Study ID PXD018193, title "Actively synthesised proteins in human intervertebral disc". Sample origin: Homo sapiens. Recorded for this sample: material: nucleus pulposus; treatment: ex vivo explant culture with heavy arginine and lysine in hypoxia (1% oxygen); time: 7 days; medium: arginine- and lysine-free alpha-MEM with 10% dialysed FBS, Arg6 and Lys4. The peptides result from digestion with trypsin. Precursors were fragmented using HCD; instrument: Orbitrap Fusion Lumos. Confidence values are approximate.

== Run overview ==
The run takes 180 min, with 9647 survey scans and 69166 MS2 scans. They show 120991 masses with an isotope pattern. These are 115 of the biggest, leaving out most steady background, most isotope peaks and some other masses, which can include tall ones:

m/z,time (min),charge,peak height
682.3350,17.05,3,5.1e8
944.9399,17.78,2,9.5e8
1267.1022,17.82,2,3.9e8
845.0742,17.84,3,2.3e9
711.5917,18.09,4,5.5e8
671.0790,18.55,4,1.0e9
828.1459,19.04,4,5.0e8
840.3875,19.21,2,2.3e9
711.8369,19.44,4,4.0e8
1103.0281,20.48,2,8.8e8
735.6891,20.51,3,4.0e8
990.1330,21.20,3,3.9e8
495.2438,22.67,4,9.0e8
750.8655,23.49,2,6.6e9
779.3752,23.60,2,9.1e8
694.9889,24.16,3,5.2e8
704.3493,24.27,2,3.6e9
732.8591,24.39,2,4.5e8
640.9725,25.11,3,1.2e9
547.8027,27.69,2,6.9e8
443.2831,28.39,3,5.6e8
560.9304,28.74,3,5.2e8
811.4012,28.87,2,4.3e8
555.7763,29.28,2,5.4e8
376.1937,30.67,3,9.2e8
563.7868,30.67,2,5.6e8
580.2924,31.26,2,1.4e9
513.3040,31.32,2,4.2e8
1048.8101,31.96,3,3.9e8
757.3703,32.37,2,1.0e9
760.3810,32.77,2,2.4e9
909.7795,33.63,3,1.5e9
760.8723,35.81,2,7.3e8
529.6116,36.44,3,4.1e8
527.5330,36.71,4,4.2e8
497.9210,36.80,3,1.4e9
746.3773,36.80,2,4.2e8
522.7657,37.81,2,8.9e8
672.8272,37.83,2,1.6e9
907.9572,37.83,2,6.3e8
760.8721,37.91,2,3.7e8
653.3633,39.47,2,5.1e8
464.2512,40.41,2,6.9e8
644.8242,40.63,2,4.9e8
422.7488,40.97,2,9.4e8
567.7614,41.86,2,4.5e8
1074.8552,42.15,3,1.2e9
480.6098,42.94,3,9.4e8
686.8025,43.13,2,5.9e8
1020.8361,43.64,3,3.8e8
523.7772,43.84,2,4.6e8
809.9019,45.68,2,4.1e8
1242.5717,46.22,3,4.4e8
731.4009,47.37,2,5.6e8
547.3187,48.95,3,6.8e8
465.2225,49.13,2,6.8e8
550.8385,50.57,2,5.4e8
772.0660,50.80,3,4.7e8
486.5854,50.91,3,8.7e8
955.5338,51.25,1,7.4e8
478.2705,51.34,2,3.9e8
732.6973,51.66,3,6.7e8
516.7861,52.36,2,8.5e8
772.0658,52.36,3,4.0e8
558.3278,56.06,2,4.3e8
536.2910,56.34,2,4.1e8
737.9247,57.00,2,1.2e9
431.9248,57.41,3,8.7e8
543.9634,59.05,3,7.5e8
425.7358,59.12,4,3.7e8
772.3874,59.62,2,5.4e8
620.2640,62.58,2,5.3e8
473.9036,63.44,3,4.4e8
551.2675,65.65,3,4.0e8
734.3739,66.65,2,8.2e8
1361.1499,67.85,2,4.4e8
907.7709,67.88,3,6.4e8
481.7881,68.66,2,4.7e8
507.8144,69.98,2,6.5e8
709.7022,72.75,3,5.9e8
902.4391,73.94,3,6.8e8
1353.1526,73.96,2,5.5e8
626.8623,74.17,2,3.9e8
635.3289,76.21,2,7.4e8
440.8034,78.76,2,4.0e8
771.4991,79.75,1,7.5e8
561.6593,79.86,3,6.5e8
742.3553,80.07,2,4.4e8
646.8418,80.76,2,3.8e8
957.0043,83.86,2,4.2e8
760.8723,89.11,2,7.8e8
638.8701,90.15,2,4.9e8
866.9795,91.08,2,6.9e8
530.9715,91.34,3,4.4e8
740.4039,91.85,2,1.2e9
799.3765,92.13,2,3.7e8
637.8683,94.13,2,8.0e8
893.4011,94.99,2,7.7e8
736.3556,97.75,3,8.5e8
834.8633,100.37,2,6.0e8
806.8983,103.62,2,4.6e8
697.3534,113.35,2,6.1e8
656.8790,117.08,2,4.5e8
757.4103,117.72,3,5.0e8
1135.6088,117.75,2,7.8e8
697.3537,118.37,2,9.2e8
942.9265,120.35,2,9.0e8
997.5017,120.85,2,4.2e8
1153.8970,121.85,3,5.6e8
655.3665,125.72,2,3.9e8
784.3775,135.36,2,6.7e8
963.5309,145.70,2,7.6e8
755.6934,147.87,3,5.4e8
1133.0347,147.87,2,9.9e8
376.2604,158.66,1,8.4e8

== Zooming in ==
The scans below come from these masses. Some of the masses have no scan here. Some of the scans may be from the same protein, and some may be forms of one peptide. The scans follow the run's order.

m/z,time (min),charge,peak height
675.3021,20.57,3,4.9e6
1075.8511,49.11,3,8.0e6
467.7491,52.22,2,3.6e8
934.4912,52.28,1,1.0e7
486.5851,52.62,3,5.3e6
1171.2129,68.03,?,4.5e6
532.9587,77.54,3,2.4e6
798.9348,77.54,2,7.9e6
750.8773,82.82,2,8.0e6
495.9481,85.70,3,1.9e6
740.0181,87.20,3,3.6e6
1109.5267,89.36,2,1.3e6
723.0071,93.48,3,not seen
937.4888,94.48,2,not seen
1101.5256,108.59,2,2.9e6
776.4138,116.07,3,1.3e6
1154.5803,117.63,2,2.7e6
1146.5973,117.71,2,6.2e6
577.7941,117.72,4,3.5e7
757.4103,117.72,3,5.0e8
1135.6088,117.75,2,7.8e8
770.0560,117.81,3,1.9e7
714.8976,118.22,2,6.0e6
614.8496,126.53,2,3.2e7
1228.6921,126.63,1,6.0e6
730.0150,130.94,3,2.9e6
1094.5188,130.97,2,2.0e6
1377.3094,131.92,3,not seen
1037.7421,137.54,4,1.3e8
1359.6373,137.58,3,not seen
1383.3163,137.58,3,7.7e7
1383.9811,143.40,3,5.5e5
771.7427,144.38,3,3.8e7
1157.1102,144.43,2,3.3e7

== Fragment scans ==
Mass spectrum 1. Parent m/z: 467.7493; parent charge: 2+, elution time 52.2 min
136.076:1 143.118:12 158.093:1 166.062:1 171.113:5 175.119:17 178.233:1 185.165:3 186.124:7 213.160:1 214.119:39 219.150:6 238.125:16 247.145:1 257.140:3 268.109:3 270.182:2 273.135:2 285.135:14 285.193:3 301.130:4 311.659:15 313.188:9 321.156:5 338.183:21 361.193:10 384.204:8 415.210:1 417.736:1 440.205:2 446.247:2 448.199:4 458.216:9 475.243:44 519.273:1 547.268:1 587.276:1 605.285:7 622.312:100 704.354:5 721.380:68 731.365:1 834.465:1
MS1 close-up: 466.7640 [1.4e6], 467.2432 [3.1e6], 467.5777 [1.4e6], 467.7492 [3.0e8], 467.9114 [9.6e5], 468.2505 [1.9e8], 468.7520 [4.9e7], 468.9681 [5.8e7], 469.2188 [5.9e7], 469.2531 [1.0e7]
Proposed peptide: (carb)-GIVFHYR [90%]
Peaks accounted for: {"imm. Y": 136.076, "y1-NH3": 158.093, "y1": 175.119, "IV-CO internal": 185.165, "a2": 186.124, "IV internal": 213.160, "b2": 214.119, "VF-CO internal": 219.150, "VF internal": 247.145, "FH-CO internal": 257.140, "HY-CO internal": 273.135, "FH internal": 285.135, "a3": 285.193, "HY internal": 301.130, "y4 2+": 311.659, "b3": 313.188, "y2-NH3": 321.156, "y2": 338.183, "y5 2+": 361.193, "VFH internal": 384.204, "y6 2+": 417.736, "FHY internal": 448.199, "y3-NH3": 458.216, "y3": 475.243, "VFHY internal": 547.268, "y4-NH3": 605.285, "y4": 622.312, "y5-NH3": 704.354, "y5": 721.380, "y6": 834.465}

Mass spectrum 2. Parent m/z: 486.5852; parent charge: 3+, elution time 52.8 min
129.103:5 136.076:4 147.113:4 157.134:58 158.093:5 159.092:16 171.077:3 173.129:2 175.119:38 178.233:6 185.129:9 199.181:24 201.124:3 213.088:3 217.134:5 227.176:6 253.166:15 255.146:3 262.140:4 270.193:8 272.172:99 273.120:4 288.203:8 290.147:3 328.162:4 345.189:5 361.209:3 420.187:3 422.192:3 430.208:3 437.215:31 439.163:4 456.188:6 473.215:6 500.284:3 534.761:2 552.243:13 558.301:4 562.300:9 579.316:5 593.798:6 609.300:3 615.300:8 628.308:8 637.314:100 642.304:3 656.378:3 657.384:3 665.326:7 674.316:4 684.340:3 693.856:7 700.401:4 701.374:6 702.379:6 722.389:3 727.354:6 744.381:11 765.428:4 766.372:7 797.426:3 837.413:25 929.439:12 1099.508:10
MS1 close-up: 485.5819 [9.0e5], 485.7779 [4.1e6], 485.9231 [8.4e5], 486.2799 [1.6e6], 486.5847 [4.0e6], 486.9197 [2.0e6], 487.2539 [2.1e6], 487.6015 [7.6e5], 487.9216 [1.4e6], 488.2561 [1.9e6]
Proposed peptide: AISTRYTLDFDR [99%]
Peaks accounted for: {"imm. Y": 136.076, "a2": 157.134, "y1-NH3": 158.093, "IS-CO internal": 173.129, "y1": 175.119, "b2": 185.129, "IS internal": 201.124, "y2-NH3": 273.120, "y2": 290.147, "STR internal": 345.189, "y3-NH3": 420.187, "y3": 437.215, "y8-NH3 2+": 534.761, "y4": 552.243, "y9 2+": 593.798, "y10-H2O 2+": 628.308, "y10 2+": 637.314, "y5": 665.326, "y11 2+": 693.856, "y6": 766.372, "y7": 929.439}

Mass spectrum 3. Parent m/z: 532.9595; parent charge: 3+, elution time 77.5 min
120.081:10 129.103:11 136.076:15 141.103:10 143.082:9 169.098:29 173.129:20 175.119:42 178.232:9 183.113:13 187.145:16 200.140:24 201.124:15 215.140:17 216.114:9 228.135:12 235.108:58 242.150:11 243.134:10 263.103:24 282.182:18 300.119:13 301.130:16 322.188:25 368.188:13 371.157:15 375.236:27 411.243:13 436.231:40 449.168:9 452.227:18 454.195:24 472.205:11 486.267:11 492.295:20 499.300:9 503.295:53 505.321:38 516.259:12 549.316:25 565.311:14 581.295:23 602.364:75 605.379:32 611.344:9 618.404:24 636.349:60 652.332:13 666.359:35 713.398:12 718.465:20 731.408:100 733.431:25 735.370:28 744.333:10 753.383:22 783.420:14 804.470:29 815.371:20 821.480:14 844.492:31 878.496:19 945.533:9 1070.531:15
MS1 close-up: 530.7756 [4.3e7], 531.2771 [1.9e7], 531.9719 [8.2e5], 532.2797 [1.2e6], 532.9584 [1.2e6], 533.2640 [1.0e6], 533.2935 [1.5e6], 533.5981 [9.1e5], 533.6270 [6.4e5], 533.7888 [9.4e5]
Proposed peptide: PAIPSDATLEVQSLR [99%]
Peaks accounted for: {"a2": 141.103, "b2": 169.098, "y1": 175.119, "b3": 282.182, "PSD internal": 300.119, "PSDA internal": 371.157, "y3": 375.236, "PSDAT internal": 472.205, "y4-NH3": 486.267, "y4": 503.295, "b6": 581.295, "y5": 602.364, "b7": 652.332, "y6-H2O": 713.398, "y6": 731.408, "b8-H2O": 735.370, "b8": 753.383, "y7": 844.492, "y8": 945.533}

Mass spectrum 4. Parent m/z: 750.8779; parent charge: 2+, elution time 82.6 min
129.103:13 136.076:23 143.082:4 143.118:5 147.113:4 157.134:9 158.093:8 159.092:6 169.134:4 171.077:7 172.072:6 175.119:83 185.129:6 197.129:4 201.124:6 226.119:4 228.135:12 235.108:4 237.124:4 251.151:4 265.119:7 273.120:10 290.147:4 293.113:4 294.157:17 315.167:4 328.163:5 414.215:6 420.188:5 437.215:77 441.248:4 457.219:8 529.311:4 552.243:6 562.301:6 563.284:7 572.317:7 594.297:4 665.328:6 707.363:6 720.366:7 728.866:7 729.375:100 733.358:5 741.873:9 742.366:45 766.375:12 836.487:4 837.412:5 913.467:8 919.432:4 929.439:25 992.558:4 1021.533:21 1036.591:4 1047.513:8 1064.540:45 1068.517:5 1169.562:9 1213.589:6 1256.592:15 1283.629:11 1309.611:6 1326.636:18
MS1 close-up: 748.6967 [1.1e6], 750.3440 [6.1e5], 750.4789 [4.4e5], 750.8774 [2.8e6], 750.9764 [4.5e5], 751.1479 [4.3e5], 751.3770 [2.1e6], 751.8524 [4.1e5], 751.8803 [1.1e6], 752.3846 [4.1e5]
Relative to scan 2, the neutral mass is about 43.01 Da heavier. The peaks in common include scan 2's y1, y2, y3, y4, y5, y6 and y7. Moved by the same mass: scan 2's b2 to 228.135.
Proposed peptide: (carb)-AISTRYTLDFDR [90%]
Peaks accounted for: {"imm. Y": 136.076, "y1-NH3": 158.093, "y1": 175.119, "IS internal": 201.124, "b2": 228.135, "YT-CO internal": 237.124, "YT internal": 265.119, "y2-NH3": 273.120, "y2": 290.147, "b3": 315.167, "y3-NH3": 420.188, "y3": 437.215, "y4": 552.243, "b5": 572.317, "y5": 665.328, "p-H2O 2+": 741.873, "p-NH3 2+": 742.366, "y6": 766.375, "y7": 929.439, "b9-NH3": 1047.513, "b9": 1064.540, "y8-NH3": 1068.517, "y9-NH3": 1169.562, "y10-NH3": 1256.592, "b11-NH3": 1309.611, "b11": 1326.636}

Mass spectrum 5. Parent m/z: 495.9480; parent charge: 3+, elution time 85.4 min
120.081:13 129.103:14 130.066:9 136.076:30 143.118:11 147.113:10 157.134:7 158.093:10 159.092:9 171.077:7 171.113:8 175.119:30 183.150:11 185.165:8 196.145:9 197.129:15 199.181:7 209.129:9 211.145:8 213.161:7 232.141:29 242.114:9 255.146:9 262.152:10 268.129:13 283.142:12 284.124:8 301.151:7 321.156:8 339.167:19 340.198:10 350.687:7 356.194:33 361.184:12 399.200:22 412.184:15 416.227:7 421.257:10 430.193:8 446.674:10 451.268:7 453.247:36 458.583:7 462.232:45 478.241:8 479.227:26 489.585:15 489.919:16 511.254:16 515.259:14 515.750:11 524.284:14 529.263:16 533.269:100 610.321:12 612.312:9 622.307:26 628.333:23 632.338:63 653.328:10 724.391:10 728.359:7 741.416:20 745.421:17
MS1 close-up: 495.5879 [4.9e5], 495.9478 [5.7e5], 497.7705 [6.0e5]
Proposed peptide: (carb)-EKEVVLLVATEGR [75%]; EK(carb)EVVLLVATEGR [15%]
The peaks do not settle the modification site.
Fragments explained for the first candidate: {"VA-CO internal": 143.118, "y1-NH3": 158.093, "VA internal": 171.113, "y1": 175.119, "VL-CO internal": 185.165, "VL internal": 213.161, "y2": 232.141, "b2-H2O": 283.142, "b2-NH3": 284.124, "b2": 301.151, "y3": 361.184, "b3-H2O": 412.184, "b3": 430.193, "y4": 462.232, "b4-H2O": 511.254, "y5-H2O": 515.259, "b4": 529.263, "y5": 533.269, "b5-H2O": 610.321, "b5": 628.333, "y6": 632.338, "b6-NH3": 724.391, "b6": 741.416, "y7": 745.421}

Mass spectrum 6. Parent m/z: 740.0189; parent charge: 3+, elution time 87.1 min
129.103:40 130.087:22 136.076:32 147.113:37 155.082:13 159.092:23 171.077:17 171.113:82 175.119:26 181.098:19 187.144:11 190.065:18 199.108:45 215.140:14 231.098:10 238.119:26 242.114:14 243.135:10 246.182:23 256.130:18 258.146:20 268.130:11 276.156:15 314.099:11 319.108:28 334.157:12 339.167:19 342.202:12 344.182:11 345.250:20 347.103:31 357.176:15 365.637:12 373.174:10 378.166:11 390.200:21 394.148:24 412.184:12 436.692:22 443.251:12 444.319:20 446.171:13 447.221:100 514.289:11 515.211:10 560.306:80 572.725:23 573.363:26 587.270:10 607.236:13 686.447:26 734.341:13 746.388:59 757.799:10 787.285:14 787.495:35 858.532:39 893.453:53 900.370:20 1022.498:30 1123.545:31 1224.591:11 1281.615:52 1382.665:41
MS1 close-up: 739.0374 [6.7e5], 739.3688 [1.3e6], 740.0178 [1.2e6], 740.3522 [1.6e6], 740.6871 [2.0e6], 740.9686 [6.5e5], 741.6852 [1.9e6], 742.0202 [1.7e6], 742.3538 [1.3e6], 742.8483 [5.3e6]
Proposed peptide: (cam)-C(cam)EVM(ox)HGIEDSEATLEVVVK [70%]; C(cam)E(cam)VM(ox)HGIEDSEATLEVVVK [5%]
The peaks do not settle the modification site.
Fragments explained for the first candidate: {"y1-H2O": 129.103, "y1-NH3": 130.087, "y1": 147.113, "a1": 190.065, "y2": 246.182, "a2": 319.108, "LEV internal": 342.202, "TLE internal": 344.182, "y3": 345.250, "b2": 347.103, "b5 2+": 365.637, "b6 2+": 394.148, "TLEV internal": 443.251, "y4": 444.319, "b3": 446.171, "b8 2+": 515.211, "b9 2+": 572.725, "y5": 573.363, "b10-H2O 2+": 607.236, "y6": 686.447, "p-NH3 3+": 734.341, "b13-H2O 2+": 757.799, "b6": 787.285, "y7": 787.495, "y8": 858.532, "b7": 900.370}

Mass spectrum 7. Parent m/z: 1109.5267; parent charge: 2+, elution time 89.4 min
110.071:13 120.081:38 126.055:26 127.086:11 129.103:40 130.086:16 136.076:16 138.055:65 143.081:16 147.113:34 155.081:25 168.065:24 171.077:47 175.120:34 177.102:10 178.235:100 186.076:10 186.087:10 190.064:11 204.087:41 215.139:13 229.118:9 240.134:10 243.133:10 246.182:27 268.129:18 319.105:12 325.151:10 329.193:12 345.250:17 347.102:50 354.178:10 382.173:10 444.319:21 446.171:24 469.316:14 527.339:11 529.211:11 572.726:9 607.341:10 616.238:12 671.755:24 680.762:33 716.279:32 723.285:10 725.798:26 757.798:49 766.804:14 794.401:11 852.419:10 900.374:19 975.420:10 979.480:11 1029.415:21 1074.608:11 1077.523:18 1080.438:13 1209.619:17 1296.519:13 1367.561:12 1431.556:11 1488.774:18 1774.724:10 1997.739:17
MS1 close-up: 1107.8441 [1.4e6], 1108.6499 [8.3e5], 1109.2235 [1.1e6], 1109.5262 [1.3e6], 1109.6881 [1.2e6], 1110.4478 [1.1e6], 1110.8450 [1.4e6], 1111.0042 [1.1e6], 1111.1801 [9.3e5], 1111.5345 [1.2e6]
Proposed peptide: C(cam)E(cam)VM(ox)HGIEDSEATLEVVVK [45%]; (cam)-C(cam)EVM(ox)HGIEDSEATLEVVVK [30%]
The peaks do not settle the modification site.
Fragments explained for the first candidate: {"imm. H": 110.071, "y1-H2O": 129.103, "y1-NH3": 130.086, "y1": 147.113, "y2": 246.182, "a2": 319.105, "y3": 345.250, "b2": 347.102, "y4": 444.319, "b3": 446.171, "b4-CH4SO": 529.211, "b9 2+": 572.726, "b10 2+": 616.238, "b11-H2O 2+": 671.755, "b11 2+": 680.762, "b12 2+": 716.279, "b6-CH4SO": 723.285, "b13-H2O 2+": 757.798, "b13 2+": 766.804, "b7": 900.374, "b8": 1029.415, "y10": 1074.608, "p-CH4SO 2+": 1077.523, "b9-CH4SO": 1080.438, "b11-CH4SO": 1296.519, "b12-CH4SO": 1367.561, "b12": 1431.556, "y14": 1488.774, "b15": 1774.724}

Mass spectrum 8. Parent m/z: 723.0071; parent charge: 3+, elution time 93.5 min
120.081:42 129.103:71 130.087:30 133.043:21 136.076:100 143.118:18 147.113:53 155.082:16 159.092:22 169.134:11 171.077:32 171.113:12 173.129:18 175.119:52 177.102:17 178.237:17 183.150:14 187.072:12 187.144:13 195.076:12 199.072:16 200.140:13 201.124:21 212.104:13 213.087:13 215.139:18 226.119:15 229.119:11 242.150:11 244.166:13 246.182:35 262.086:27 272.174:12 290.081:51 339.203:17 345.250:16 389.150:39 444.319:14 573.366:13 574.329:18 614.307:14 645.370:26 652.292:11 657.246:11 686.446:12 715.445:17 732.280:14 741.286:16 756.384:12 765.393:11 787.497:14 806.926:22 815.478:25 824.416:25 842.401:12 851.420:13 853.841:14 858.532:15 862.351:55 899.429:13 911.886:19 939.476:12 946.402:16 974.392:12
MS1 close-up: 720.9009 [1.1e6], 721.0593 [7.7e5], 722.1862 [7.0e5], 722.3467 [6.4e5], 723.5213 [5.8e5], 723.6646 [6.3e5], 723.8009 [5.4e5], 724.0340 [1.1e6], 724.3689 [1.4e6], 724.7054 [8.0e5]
Proposed peptide: C(cam)EVMHGIEDSEATLEVVVK and a sodium ion in place of a proton (+21.982 Da), position not fixed by the fragments [90%]
Peaks accounted for: {"y1-H2O": 129.103, "y1-NH3": 130.087, "a1": 133.043, "y1": 147.113, "y3 2+": 173.129, "y2": 246.182, "a2": 262.086, "b2": 290.081, "y3": 345.250, "b3": 389.150, "y4": 444.319, "y5": 573.366, "b5": 657.246, "y6": 686.446, "b13-H2O 2+": 732.280, "b13 2+": 741.286, "y7": 787.497, "y15 2+": 824.416, "y8": 858.532, "b15 2+": 862.351, "b16 2+": 911.886, "y17 2+": 939.476}

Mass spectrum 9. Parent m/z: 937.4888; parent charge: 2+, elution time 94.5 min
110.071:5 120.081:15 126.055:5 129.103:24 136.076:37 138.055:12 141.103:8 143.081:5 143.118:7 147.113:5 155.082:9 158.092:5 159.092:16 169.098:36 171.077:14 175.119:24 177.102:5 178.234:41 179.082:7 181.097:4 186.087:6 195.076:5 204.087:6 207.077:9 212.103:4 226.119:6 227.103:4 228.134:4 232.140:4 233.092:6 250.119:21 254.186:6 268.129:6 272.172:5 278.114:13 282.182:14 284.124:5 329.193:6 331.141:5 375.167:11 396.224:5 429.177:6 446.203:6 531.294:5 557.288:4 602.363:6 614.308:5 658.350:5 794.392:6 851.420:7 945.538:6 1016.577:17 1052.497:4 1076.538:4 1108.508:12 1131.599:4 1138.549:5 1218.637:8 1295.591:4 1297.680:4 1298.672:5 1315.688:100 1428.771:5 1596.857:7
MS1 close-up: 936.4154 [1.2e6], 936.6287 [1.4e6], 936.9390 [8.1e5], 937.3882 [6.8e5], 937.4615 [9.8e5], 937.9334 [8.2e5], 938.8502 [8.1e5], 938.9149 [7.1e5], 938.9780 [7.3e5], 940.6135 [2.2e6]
Compared with scan 3, this peptide measures about 277.11 Da heavier. The peaks in common include that scan's y1, y5 and y8. Moved by the same mass: scan 3's b2 to 446.203 (b4 here).
Proposed peptide: NYPAIPSDATLEVQSLR [99%]
Peaks accounted for: {"imm. Y": 136.076, "PA-CO internal": 141.103, "y1-NH3": 158.092, "PA internal": 169.098, "y1": 175.119, "VQ internal": 228.134, "a2": 250.119, "b2": 278.114, "PAI internal": 282.182, "b3": 375.167, "b4-NH3": 429.177, "b4": 446.203, "y5": 602.363, "y12 2+": 658.350, "y8": 945.538, "y9": 1016.577, "y10": 1131.599, "y11": 1218.637, "y12-H2O": 1297.680, "y12-NH3": 1298.672, "y12": 1315.688, "y13": 1428.771, "y15": 1596.857}

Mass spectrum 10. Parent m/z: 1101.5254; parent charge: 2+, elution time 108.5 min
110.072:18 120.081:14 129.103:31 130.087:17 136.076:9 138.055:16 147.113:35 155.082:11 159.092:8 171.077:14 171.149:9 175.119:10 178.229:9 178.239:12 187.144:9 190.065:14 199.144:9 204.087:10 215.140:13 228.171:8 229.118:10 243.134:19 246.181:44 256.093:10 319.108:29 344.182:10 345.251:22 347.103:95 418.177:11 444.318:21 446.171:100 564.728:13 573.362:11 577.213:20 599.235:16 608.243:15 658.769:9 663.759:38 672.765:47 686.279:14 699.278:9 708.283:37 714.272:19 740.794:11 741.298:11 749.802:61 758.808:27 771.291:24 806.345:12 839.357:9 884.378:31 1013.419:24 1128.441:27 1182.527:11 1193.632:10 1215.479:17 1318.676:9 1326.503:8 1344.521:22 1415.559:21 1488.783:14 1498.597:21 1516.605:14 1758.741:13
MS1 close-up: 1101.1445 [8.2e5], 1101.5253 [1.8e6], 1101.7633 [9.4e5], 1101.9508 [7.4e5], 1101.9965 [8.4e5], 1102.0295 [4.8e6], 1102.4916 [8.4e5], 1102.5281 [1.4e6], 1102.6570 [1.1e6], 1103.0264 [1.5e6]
Proposed peptide: C(cam)E(cam)VMHGIEDSEATLEVVVK [40%]; (cam)-C(cam)EVMHGIEDSEATLEVVVK [35%]
The peaks do not settle the modification site.
Fragments explained for the first candidate: {"imm. H": 110.072, "y1-H2O": 129.103, "y1-NH3": 130.087, "y1": 147.113, "VV-CO internal": 171.149, "TL-CO internal": 187.144, "VV internal": 199.144, "TL internal": 215.140, "y2-H2O": 228.171, "EV internal": 229.118, "IE internal": 243.134, "y2": 246.181, "a2": 319.108, "TLE internal": 344.182, "y3": 345.251, "b2": 347.103, "a3": 418.177, "y4": 444.318, "b3": 446.171, "b9 2+": 564.728, "y5": 573.362, "b4": 577.213, "b10-H2O 2+": 599.235, "b10 2+": 608.243, "b11-H2O 2+": 663.759, "b11 2+": 672.765, "a5": 686.279, "b12-H2O 2+": 699.278, "b12 2+": 708.283, "b5": 714.272, "b13-H2O 2+": 749.802, "b13 2+": 758.808, "b6": 771.291, "b14-H2O 2+": 806.345, "b7": 884.378, "b8": 1013.419, "b9": 1128.441, "b10": 1215.479, "y12": 1318.676, "b11-H2O": 1326.503, "b11": 1344.521, "b12": 1415.559, "y14": 1488.783, "b13-H2O": 1498.597, "b13": 1516.605, "b15": 1758.741}

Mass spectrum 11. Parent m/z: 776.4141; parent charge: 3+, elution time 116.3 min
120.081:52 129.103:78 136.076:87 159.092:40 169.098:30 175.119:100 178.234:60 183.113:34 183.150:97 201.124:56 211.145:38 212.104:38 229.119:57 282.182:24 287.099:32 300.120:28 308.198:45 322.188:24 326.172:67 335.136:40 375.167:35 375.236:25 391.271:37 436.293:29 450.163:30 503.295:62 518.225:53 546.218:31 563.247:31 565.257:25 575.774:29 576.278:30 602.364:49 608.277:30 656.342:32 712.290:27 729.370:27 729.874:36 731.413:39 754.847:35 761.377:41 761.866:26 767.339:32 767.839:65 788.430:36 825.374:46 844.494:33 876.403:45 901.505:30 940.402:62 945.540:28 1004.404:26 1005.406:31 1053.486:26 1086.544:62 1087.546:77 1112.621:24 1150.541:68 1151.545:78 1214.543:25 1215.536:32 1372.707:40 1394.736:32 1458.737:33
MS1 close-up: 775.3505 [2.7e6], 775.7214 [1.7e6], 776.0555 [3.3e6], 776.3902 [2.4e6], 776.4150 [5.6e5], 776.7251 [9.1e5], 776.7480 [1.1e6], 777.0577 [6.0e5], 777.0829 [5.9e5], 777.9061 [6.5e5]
Proposed peptide: VSLPNYPAIPSD(cam)ATLEVQSLR [30%]; VSLPNYPAIPSDATLE(cam)VQSLR [5%]
The peaks do not settle the modification site.
Fragments explained for the first candidate: {"imm. Y": 136.076, "b2-H2O": 169.098, "y1": 175.119, "b3-H2O": 282.182, "PNY internal": 375.167, "y3": 375.236, "y4": 503.295, "y5": 602.364, "b6-H2O": 656.342, "y6": 731.413, "y7": 844.494, "y8": 945.540, "y12": 1372.707}

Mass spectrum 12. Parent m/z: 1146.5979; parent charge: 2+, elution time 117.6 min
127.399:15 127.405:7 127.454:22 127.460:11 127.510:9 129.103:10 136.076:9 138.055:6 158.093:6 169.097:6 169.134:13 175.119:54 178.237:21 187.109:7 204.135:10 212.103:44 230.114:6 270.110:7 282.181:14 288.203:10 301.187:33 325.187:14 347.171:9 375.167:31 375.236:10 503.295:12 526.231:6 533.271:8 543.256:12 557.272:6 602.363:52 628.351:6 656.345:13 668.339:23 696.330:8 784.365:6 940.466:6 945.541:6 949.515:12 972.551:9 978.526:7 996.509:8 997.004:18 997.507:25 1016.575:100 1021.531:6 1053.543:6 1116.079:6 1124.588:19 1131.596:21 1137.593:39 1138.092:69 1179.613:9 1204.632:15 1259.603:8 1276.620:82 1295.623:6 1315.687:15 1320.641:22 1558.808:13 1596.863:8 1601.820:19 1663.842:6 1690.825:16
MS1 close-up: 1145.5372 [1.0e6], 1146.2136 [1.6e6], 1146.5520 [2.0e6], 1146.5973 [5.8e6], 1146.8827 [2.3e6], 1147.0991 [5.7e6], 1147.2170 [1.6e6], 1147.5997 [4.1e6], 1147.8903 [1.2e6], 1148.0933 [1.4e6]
Proposed peptide: no confident match

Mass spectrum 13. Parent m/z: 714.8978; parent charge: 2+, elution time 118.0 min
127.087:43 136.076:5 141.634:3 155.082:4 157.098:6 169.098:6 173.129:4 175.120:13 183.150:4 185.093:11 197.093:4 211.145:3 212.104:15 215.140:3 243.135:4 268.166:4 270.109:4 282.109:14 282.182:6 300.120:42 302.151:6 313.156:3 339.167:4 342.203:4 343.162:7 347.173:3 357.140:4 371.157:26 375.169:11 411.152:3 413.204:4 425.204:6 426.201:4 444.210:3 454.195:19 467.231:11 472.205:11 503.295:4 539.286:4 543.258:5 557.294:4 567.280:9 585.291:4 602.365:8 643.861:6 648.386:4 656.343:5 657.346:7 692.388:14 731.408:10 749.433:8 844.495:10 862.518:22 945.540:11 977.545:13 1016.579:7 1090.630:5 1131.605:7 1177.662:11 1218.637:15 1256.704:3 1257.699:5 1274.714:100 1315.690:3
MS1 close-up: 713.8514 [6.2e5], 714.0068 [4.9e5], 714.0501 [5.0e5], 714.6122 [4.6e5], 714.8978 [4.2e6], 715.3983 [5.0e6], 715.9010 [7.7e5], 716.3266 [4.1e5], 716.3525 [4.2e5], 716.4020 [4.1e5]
Relative to scan 3, the neutral mass is about 168.08 Da lighter. Recurring here: scan 3's y1, y4, y5, y6, y7 and y8.
Proposed peptide: IPSDATLEVQSLR [90%]
Peaks accounted for: {"y1": 175.120, "a2": 183.150, "b2": 211.145, "b4": 413.204, "y4": 503.295, "a6": 557.294, "b6-H2O": 567.280, "b6": 585.291, "y5": 602.365, "y6": 731.408, "y7": 844.495, "y8": 945.540, "y9": 1016.579, "y10": 1131.605, "y11": 1218.637, "y12": 1315.690}

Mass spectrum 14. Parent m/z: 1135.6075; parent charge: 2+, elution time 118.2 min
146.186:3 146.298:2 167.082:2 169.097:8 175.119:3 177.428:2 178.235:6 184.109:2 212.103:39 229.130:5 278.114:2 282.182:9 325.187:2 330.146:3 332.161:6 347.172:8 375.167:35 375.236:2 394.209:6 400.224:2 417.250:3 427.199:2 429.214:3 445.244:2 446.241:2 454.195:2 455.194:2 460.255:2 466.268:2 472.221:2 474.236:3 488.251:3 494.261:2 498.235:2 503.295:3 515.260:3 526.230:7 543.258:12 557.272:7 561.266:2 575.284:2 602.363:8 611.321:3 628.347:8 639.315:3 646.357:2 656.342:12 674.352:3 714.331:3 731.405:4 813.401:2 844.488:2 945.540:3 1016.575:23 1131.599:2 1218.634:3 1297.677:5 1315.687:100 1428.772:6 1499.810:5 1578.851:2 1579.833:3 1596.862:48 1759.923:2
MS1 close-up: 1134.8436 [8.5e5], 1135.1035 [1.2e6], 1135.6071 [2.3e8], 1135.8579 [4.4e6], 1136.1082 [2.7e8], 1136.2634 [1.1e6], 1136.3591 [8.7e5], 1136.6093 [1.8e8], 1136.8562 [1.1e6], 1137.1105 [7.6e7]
Relative to scan 9, the neutral mass is about 396.24 Da heavier. Recurring here: scan 9's y5, y8, y9, y10, y11, y12, y13 and y15. Shifted by that mass: that scan's b2 to 674.352 (b6 here).
Proposed peptide: VSLPNYPAIPSDATLEVQSLR [99%]
Peaks accounted for: {"b2-H2O": 169.097, "y1": 175.119, "PN-CO internal": 184.109, "PN internal": 212.103, "NY internal": 278.114, "b3-H2O": 282.182, "LPN internal": 325.187, "YPA internal": 332.161, "PNY internal": 375.167, "y3": 375.236, "YPAI internal": 445.244, "PAIPS internal": 466.268, "PNYP internal": 472.221, "LPNY internal": 488.251, "b5-NH3": 494.261, "y4": 503.295, "PNYPA internal": 543.258, "y5": 602.363, "a6": 646.357, "b6-H2O": 656.342, "b6": 674.352, "y6": 731.405, "y7": 844.488, "y8": 945.540, "y9": 1016.575, "y10": 1131.599, "y11": 1218.634, "y12-H2O": 1297.677, "y12": 1315.687, "y13": 1428.772, "y14": 1499.810, "y15-H2O": 1578.851, "y15-NH3": 1579.833, "y15": 1596.862, "y16": 1759.923}

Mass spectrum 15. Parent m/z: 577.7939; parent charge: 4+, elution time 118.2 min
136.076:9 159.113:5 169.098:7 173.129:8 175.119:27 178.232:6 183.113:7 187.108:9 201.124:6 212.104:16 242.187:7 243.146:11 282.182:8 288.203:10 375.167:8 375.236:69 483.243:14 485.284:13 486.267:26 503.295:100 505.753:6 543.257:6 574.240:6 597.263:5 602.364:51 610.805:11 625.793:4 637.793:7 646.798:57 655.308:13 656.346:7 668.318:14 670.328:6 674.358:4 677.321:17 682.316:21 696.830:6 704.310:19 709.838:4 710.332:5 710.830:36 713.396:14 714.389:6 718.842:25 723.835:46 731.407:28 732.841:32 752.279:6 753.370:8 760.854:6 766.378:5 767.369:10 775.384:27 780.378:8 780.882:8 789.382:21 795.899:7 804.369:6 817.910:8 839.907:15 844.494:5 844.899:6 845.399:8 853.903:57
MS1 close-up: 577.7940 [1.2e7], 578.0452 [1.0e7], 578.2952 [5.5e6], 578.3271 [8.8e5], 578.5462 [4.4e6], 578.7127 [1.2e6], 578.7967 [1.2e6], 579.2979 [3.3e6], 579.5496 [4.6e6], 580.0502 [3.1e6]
Against scan 14, this peptide measures about 37.95 Da heavier. Shared peaks include that scan's b6, y1, y3, y4, y5, y6 and y7.
Proposed peptide: VSLPNYPAIPSDATLEVQSLR, carrying a calcium ion in place of two protons (+37.947 Da) at an undetermined site [90%]
Peaks accounted for: {"imm. Y": 136.076, "a2": 159.113, "b2-H2O": 169.098, "SL-CO internal": 173.129, "y1": 175.119, "SL-H2O internal": 183.113, "b2": 187.108, "SL internal": 201.124, "PN internal": 212.104, "y4-H2O 2+": 243.146, "b3-H2O": 282.182, "y2": 288.203, "PNY internal": 375.167, "y3": 375.236, "y4-H2O": 485.284, "y4-NH3": 486.267, "y4": 503.295, "PNYPA internal": 543.257, "y5": 602.364, "b6-H2O": 656.346, "y12-H2O 2+": 668.318, "b6": 674.358, "y12 2+": 677.321, "y6-H2O": 713.396, "y6": 731.407, "y15 2+": 817.910, "y7": 844.494}

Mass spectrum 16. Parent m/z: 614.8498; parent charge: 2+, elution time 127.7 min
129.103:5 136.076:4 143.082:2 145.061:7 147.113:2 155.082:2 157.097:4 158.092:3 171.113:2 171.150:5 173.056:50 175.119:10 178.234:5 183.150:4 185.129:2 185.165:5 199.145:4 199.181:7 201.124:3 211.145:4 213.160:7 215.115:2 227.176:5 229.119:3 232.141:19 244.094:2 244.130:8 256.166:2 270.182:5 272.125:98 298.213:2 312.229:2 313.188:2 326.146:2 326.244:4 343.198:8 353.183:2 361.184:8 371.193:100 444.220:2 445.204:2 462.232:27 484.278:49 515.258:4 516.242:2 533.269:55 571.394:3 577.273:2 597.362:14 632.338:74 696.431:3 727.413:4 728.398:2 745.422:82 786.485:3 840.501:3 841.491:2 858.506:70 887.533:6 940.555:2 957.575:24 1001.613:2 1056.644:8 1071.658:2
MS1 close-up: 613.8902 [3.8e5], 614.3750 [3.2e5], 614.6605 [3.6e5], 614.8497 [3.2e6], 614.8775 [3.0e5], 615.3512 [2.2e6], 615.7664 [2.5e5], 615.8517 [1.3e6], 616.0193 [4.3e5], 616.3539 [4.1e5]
Proposed peptide: (carb)-EVVLLVATEGR [90%]
Peaks accounted for: {"a1": 145.061, "y1-NH3": 158.092, "VA internal": 171.113, "VV-CO internal": 171.150, "b1": 173.056, "y1": 175.119, "VL-CO internal": 185.165, "VV internal": 199.145, "LL-CO internal": 199.181, "VL internal": 213.160, "y2-NH3": 215.115, "LL internal": 227.176, "y2": 232.141, "a2": 244.130, "b2": 272.125, "VVL internal": 312.229, "VLL internal": 326.244, "a3": 343.198, "b3-H2O": 353.183, "y3": 361.184, "b3": 371.193, "y4-H2O": 444.220, "y4-NH3": 445.204, "y4": 462.232, "b4": 484.278, "y5-H2O": 515.258, "y5-NH3": 516.242, "y5": 533.269, "b5": 597.362, "y6": 632.338, "b6": 696.431, "y7-H2O": 727.413, "y7-NH3": 728.398, "y7": 745.422, "y8-H2O": 840.501, "y8": 858.506, "y9-NH3": 940.555, "y9": 957.575, "y10": 1056.644}

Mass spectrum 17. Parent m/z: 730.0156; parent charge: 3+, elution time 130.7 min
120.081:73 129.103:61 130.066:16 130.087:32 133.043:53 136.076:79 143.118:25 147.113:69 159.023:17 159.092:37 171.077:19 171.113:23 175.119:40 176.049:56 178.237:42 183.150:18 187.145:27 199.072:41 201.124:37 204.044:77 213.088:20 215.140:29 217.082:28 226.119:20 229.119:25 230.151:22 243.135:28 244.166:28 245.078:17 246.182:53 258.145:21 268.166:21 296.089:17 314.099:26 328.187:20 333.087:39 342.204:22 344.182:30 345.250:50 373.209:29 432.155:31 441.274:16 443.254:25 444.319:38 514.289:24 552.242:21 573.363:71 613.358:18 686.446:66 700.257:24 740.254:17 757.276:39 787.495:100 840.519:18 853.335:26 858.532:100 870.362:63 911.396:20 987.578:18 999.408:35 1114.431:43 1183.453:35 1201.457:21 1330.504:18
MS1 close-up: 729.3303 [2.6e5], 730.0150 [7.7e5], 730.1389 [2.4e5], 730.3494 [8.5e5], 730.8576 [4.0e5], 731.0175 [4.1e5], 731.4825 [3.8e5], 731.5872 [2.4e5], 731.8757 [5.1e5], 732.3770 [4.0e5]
Compared with scan 8, this peptide measures about 21.03 Da heavier. The peaks in common include that scan's y1, y2, y3, y4, y5, y6, y7 and y8.
Proposed peptide: (carb)-C(cam)EVMHGIEDSEATLEVVVK [85%]
Peaks accounted for: {"y1-H2O": 129.103, "y1-NH3": 130.087, "imm. C(cam)": 133.043, "GI-CO internal": 143.118, "y1": 147.113, "GI internal": 171.113, "a1": 176.049, "TL-CO internal": 187.145, "SE-H2O internal": 199.072, "EV-CO internal": 201.124, "b1": 204.044, "TL internal": 215.140, "SE internal": 217.082, "EV internal": 229.119, "IE internal": 243.135, "ED internal": 245.078, "y2": 246.182, "EVV internal": 328.187, "b2": 333.087, "LEV internal": 342.204, "TLE internal": 344.182, "y3": 345.250, "b3": 432.155, "LEVV internal": 441.274, "TLEV internal": 443.254, "y4": 444.319, "y5": 573.363, "y6": 686.446, "b5": 700.257, "b6": 757.276, "y7": 787.495, "y8-H2O": 840.519, "y8": 858.532, "b7": 870.362, "y9": 987.578, "b8": 999.408, "b9": 1114.431, "b10-H2O": 1183.453, "b10": 1201.457, "b11": 1330.504}

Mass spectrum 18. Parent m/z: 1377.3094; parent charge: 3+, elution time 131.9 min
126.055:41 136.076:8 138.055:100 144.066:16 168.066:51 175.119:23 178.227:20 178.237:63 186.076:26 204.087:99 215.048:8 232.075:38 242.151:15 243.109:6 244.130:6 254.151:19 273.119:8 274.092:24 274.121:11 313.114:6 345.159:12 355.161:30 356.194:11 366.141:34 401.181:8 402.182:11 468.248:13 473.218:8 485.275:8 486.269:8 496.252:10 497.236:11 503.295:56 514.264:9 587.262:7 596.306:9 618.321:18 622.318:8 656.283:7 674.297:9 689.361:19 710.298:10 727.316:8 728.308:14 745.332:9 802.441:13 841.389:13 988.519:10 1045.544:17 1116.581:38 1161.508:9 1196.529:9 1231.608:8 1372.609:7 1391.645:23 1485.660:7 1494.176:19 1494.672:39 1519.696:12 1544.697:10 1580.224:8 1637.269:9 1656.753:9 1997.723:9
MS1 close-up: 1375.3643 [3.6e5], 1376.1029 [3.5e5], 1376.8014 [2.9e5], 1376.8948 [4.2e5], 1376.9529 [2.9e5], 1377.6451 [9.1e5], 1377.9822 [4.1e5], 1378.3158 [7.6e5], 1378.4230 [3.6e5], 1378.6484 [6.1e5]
Proposed peptide: AC(cam)LQNSAIIATPEQLQAAYE(-h2o)DGFHQC(cam)DAGWLADQTVR [65%]; AC(cam)LQNSAIIATPEQLQAAYED(-h2o)GFHQC(cam)DAGWLADQTVR [10%]; AC(cam)LQNSAIIATPE(-h2o)QLQAAYEDGFHQC(cam)DAGWLADQTVR [10%]
The peaks do not settle the modification site.
Fragments explained for the first candidate: {"imm. Y": 136.076, "y1": 175.119, "b2": 232.075, "NSA internal": 273.119, "b3": 345.159, "PEQ internal": 355.161, "LQN internal": 356.194, "QNSA internal": 401.181, "C(cam)LQ internal": 402.182, "PEQL internal": 468.248, "b4": 473.218, "y4-NH3": 486.269, "y4": 503.295, "b5": 587.262, "PEQLQ internal": 596.306, "y5": 618.321, "b6-H2O": 656.283, "b6": 674.297, "y6": 689.361, "b7-H2O": 727.316, "b7-NH3": 728.308, "b7": 745.332, "y7": 802.441, "b8-NH3": 841.389, "y8": 988.519, "y9": 1045.544, "y10": 1116.581, "y21 2+": 1196.529, "y11": 1231.608, "y24-NH3 2+": 1372.609, "y12": 1391.645, "y26-NH3 2+": 1485.660, "y26 2+": 1494.176, "y26 2+ 13C": 1494.672, "y13": 1519.696, "y27 2+": 1544.697, "y28 2+": 1580.224, "y14": 1656.753}

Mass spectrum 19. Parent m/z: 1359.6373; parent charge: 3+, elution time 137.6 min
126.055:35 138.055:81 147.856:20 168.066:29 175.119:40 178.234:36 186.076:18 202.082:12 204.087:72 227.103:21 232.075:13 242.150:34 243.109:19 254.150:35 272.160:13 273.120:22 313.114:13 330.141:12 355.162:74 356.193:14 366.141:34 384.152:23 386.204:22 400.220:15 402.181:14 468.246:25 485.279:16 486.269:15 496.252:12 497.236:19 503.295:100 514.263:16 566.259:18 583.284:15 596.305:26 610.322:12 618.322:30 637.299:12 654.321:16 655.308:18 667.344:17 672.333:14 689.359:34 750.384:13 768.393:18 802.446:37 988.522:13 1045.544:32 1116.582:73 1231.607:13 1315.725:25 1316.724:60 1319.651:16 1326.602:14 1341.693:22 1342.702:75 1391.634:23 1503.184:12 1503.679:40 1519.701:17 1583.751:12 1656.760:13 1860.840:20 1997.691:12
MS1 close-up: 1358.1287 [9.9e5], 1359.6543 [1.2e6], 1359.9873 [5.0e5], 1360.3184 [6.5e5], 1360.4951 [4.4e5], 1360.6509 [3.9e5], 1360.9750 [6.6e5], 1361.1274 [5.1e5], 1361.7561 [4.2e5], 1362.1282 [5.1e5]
Proposed peptide: C(cam)LQNSAIIATPEQLQAAYEDGFHQC(cam)DAGWLADQTVR [90%]
Peaks accounted for: {"y1": 175.119, "SAI-H2O internal": 254.150, "SAI internal": 272.160, "NSA internal": 273.120, "QNS internal": 330.141, "PEQ internal": 355.162, "LQN internal": 356.193, "NSAI internal": 386.204, "b3": 402.181, "PEQL internal": 468.246, "y4-NH3": 486.269, "y4": 503.295, "PEQLQ internal": 596.305, "y5": 618.322, "PEQLQA internal": 667.344, "y6-NH3": 672.333, "y6": 689.359, "y7": 802.446, "y8": 988.522, "y9": 1045.544, "y10": 1116.582, "y11": 1231.607, "y12": 1391.634, "y26 2+": 1503.184, "y26 2+ 13C": 1503.679, "y13": 1519.701, "y14": 1656.760, "y16": 1860.840}

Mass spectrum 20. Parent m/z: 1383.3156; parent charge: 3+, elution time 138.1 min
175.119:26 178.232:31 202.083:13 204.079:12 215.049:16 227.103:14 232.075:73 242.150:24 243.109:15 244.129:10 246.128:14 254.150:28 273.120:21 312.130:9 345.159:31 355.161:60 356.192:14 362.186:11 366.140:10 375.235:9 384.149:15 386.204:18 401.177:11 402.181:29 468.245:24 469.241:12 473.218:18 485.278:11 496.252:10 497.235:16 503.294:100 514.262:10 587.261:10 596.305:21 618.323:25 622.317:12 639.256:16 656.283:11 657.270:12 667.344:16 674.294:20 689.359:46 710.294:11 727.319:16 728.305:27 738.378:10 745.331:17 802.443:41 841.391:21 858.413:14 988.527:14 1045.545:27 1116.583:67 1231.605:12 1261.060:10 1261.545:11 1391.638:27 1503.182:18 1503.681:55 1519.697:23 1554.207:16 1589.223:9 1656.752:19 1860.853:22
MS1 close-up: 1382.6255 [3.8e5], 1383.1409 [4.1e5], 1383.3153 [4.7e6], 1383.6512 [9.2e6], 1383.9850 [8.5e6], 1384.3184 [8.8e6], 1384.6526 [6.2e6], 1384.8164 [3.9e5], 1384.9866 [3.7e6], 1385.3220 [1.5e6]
Relative to scan 19, this peptide measures about 71.03 Da heavier. Recurring here: scan 19's y9, y10, y11, y12, y13, y14, y16 and y26 2+. Moved by the same mass: scan 19's b3 to 473.218 (b4 here).
Proposed peptide: AC(cam)LQNSAIIATPEQLQAAYEDGFHQC(cam)DAGWLADQTVR [99%]
Peaks accounted for: {"y1": 175.119, "NS internal": 202.083, "a2": 204.079, "PE internal": 227.103, "b2": 232.075, "LQ internal": 242.150, "QN internal": 243.109, "NSA internal": 273.120, "b3": 345.159, "PEQ internal": 355.161, "LQN internal": 356.192, "y3": 375.235, "NSAI internal": 386.204, "QNSA internal": 401.177, "C(cam)LQ internal": 402.181, "PEQL internal": 468.245, "b4": 473.218, "y4-H2O": 485.278, "y4": 503.294, "b5": 587.261, "PEQLQ internal": 596.305, "y5": 618.323, "b6-H2O": 656.283, "b6-NH3": 657.270, "PEQLQA internal": 667.344, "b6": 674.294, "y6": 689.359, "b7-H2O": 727.319, "b7-NH3": 728.305, "b7": 745.331, "y7": 802.443, "b8-NH3": 841.391, "b8": 858.413, "y8": 988.527, "y9": 1045.545, "y10": 1116.583, "y11": 1231.605, "y12": 1391.638, "y26 2+": 1503.182, "y26 2+ 13C": 1503.681, "y13": 1519.697, "y28 2+": 1589.223, "y14": 1656.752, "y16": 1860.853}

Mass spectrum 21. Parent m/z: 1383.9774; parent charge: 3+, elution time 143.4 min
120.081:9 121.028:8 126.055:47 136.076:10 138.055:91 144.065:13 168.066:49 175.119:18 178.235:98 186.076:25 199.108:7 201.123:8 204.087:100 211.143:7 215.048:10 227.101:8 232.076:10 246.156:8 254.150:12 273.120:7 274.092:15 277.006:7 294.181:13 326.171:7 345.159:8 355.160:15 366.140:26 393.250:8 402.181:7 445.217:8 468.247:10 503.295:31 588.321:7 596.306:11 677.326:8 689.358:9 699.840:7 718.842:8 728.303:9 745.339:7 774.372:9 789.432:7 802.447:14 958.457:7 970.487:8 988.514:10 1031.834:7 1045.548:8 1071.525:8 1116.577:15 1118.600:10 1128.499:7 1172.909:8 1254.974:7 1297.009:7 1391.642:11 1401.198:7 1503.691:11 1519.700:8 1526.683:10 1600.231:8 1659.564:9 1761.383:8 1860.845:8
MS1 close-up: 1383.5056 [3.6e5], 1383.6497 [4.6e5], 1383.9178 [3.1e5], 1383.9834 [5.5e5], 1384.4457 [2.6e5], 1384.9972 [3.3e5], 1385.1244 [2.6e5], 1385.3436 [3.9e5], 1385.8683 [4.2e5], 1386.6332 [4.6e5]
Proposed peptide: AC(cam)LQNSAIIATPEQ(deam)LQAAYEDGFHQC(cam)DAGWLADQTVR with an M+1 precursor [75%]; AC(cam)LQ(deam)NSAIIATPEQLQAAYEDGFHQC(cam)DAGWLADQTVR with an M+1 precursor [10%]
Fragments explained for the first candidate: {"imm. F": 120.081, "imm. Y": 136.076, "y1": 175.119, "b2": 232.076, "NSA internal": 273.120, "b3": 345.159, "C(cam)LQ internal": 402.181, "y4": 503.295, "y6": 689.358, "b7-NH3": 728.303, "b7": 745.339, "y7": 802.447, "y8": 988.514, "y9": 1045.548, "y10": 1116.577, "y12": 1391.642, "y26 2+": 1503.691, "y13": 1519.700, "y16": 1860.845}

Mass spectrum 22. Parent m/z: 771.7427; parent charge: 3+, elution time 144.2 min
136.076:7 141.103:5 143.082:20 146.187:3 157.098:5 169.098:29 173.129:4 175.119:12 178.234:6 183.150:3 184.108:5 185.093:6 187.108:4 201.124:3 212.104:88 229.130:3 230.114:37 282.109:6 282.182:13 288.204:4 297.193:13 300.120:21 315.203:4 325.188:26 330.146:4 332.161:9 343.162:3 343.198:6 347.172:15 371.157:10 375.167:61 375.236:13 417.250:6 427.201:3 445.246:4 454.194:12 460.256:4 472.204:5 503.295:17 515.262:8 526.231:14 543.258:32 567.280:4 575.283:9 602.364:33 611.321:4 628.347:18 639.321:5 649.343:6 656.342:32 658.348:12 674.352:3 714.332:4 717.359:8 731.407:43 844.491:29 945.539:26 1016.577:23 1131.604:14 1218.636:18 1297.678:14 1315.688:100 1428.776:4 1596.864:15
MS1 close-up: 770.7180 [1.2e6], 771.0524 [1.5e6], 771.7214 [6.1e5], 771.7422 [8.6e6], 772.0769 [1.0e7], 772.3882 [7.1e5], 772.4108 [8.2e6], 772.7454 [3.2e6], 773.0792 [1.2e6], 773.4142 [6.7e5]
Against scan 14, this peptide measures about 43.01 Da heavier. Shared peaks include that scan's y7, y8, y9, y10, y11, y12, y13 and y15. Moved by the same mass: that scan's b6 to 717.359.
Proposed peptide: (carb)-VSLPNYPAIPSDATLEVQSLR [90%]
Peaks accounted for: {"imm. Y": 136.076, "PA-CO internal": 141.103, "b1": 143.082, "PS-CO internal": 157.098, "PA internal": 169.098, "SL-CO internal": 173.129, "y1": 175.119, "PS internal": 185.093, "SL internal": 201.124, "b2-H2O": 212.104, "b2": 230.114, "PSD-H2O internal": 282.109, "PAI internal": 282.182, "y2": 288.204, "PSD internal": 300.120, "a3": 315.203, "b3-H2O": 325.188, "YPA internal": 332.161, "b3": 343.198, "PSDA internal": 371.157, "PNY internal": 375.167, "y3": 375.236, "YPAI internal": 445.246, "PSDAT internal": 472.204, "y4": 503.295, "PNYPA internal": 543.258, "y5": 602.364, "y12-H2O 2+": 649.343, "PNYPAI internal": 656.342, "y12 2+": 658.348, "b6": 717.359, "y6": 731.407, "y7": 844.491, "y8": 945.539, "y9": 1016.577, "y10": 1131.604, "y11": 1218.636, "y12-H2O": 1297.678, "y12": 1315.688, "y13": 1428.776, "y15": 1596.864}

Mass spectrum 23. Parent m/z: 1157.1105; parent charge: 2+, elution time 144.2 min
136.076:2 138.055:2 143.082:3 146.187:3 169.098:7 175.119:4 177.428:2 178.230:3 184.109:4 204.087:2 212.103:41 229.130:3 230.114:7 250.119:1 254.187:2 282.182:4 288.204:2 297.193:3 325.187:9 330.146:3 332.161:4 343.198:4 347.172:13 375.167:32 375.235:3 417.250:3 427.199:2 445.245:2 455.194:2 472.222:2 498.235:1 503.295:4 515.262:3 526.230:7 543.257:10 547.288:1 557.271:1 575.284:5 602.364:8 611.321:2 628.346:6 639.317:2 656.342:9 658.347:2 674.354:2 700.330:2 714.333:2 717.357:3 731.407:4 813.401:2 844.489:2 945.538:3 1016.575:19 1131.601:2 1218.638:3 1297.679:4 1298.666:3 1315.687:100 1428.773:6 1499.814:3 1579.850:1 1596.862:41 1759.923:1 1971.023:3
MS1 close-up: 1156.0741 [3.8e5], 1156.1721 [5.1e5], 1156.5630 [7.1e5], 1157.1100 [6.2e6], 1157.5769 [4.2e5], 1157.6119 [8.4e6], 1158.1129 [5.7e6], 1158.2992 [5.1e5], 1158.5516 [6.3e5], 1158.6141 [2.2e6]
Same neutral mass as scan 22, at another charge and at about the same time. The peaks in common include that scan's y8, y9, y10, y11, y12, y12 2+, y13 and y15.
Proposed peptide: (carb)-VSLPNYPAIPSDATLEVQSLR [90%]
Peaks accounted for: {"imm. Y": 136.076, "b1": 143.082, "PA internal": 169.098, "y1": 175.119, "b2-H2O": 212.103, "b2": 230.114, "PAI internal": 282.182, "y2": 288.204, "b3-H2O": 325.187, "YPA internal": 332.161, "b3": 343.198, "PNY internal": 375.167, "y3": 375.235, "YPAI internal": 445.245, "PNYP internal": 472.222, "y4": 503.295, "PNYPA internal": 543.257, "y5": 602.364, "PNYPAI internal": 656.342, "y12 2+": 658.347, "b6-NH3": 700.330, "b6": 717.357, "y6": 731.407, "y7": 844.489, "y8": 945.538, "y9": 1016.575, "y10": 1131.601, "y11": 1218.638, "y12-H2O": 1297.679, "y12-NH3": 1298.666, "y12": 1315.687, "y13": 1428.773, "y14": 1499.814, "y15": 1596.862, "y16": 1759.923, "y18": 1971.023}

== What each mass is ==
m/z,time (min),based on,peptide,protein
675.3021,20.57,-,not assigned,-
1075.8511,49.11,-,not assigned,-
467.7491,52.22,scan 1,(carb)-GIVFHYR,ACAN
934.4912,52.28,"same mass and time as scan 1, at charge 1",(carb)-GIVFHYR,ACAN
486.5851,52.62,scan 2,AISTRYTLDFDR,ACAN
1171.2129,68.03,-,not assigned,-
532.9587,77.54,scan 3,PAIPSDATLEVQSLR,ACAN
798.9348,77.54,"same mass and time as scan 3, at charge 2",PAIPSDATLEVQSLR,ACAN
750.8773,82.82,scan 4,(carb)-AISTRYTLDFDR,ACAN
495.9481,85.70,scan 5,(carb)-EKEVVLLVATEGR (site uncertain),ACAN
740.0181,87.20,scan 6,(cam)-C(cam)EVM(ox)HGIEDSEATLEVVVK (uncertain),"ACAN, if the peptide is right"
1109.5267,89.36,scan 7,C(cam)E(cam)VM(ox)HGIEDSEATLEVVVK (only a guess),"ACAN, if the peptide is right"
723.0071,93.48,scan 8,C(cam)EVMHGIEDSEATLEVVVK with a sodium ion in place of a proton (+21.982 Da) (unlocalised),ACAN
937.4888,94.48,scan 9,NYPAIPSDATLEVQSLR,ACAN
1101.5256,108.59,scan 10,C(cam)E(cam)VMHGIEDSEATLEVVVK (only a guess),"ACAN, if the peptide is right"
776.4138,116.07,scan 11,VSLPNYPAIPSD(cam)ATLEVQSLR (only a guess),"ACAN, if the peptide is right"
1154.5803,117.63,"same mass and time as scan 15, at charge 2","VSLPNYPAIPSDATLEVQSLR, carrying a calcium ion in place of two protons (+37.947 Da) at an undetermined site",ACAN
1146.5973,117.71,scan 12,not assigned,-
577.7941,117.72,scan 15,VSLPNYPAIPSDATLEVQSLR with a calcium ion in place of two protons (+37.947 Da); the site is not settled,ACAN
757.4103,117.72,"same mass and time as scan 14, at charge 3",VSLPNYPAIPSDATLEVQSLR,ACAN
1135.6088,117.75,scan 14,VSLPNYPAIPSDATLEVQSLR,ACAN
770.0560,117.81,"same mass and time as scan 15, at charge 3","VSLPNYPAIPSDATLEVQSLR and a calcium ion in place of two protons (+37.947 Da), position not fixed by the fragments",ACAN
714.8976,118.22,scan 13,IPSDATLEVQSLR,ACAN
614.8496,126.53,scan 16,(carb)-EVVLLVATEGR,ACAN
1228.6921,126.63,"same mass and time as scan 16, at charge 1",(carb)-EVVLLVATEGR,ACAN
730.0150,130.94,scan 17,(carb)-C(cam)EVMHGIEDSEATLEVVVK,ACAN
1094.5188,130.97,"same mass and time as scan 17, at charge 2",(carb)-C(cam)EVMHGIEDSEATLEVVVK,ACAN
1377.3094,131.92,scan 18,AC(cam)LQNSAIIATPEQLQAAYE(-h2o)DGFHQC(cam)DAGWLADQTVR (uncertain),"ACAN, if the peptide is right"
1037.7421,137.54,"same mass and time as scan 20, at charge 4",AC(cam)LQNSAIIATPEQLQAAYEDGFHQC(cam)DAGWLADQTVR,ACAN
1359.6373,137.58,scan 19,C(cam)LQNSAIIATPEQLQAAYEDGFHQC(cam)DAGWLADQTVR,ACAN
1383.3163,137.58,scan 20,AC(cam)LQNSAIIATPEQLQAAYEDGFHQC(cam)DAGWLADQTVR,ACAN
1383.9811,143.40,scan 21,AC(cam)LQNSAIIATPEQ(deam)LQAAYEDGFHQC(cam)DAGWLADQTVR with an M+1 precursor (uncertain),ACAN
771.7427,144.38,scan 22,(carb)-VSLPNYPAIPSDATLEVQSLR,ACAN
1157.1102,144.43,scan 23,(carb)-VSLPNYPAIPSDATLEVQSLR,ACAN

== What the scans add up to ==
- Scans 1, 2, 3, 4, 5, 8, 9, 13, 14, 15, 16, 17, 19, 20, 21, 22 and 23: 11 peptides of Aggrecan core protein (ACAN, P16112). These scans cover residues 81-93, 104-124, 133-170 and 174-210 of its 2530 residues. Scans 6, 7, 10, 11 and 18 may belong here too.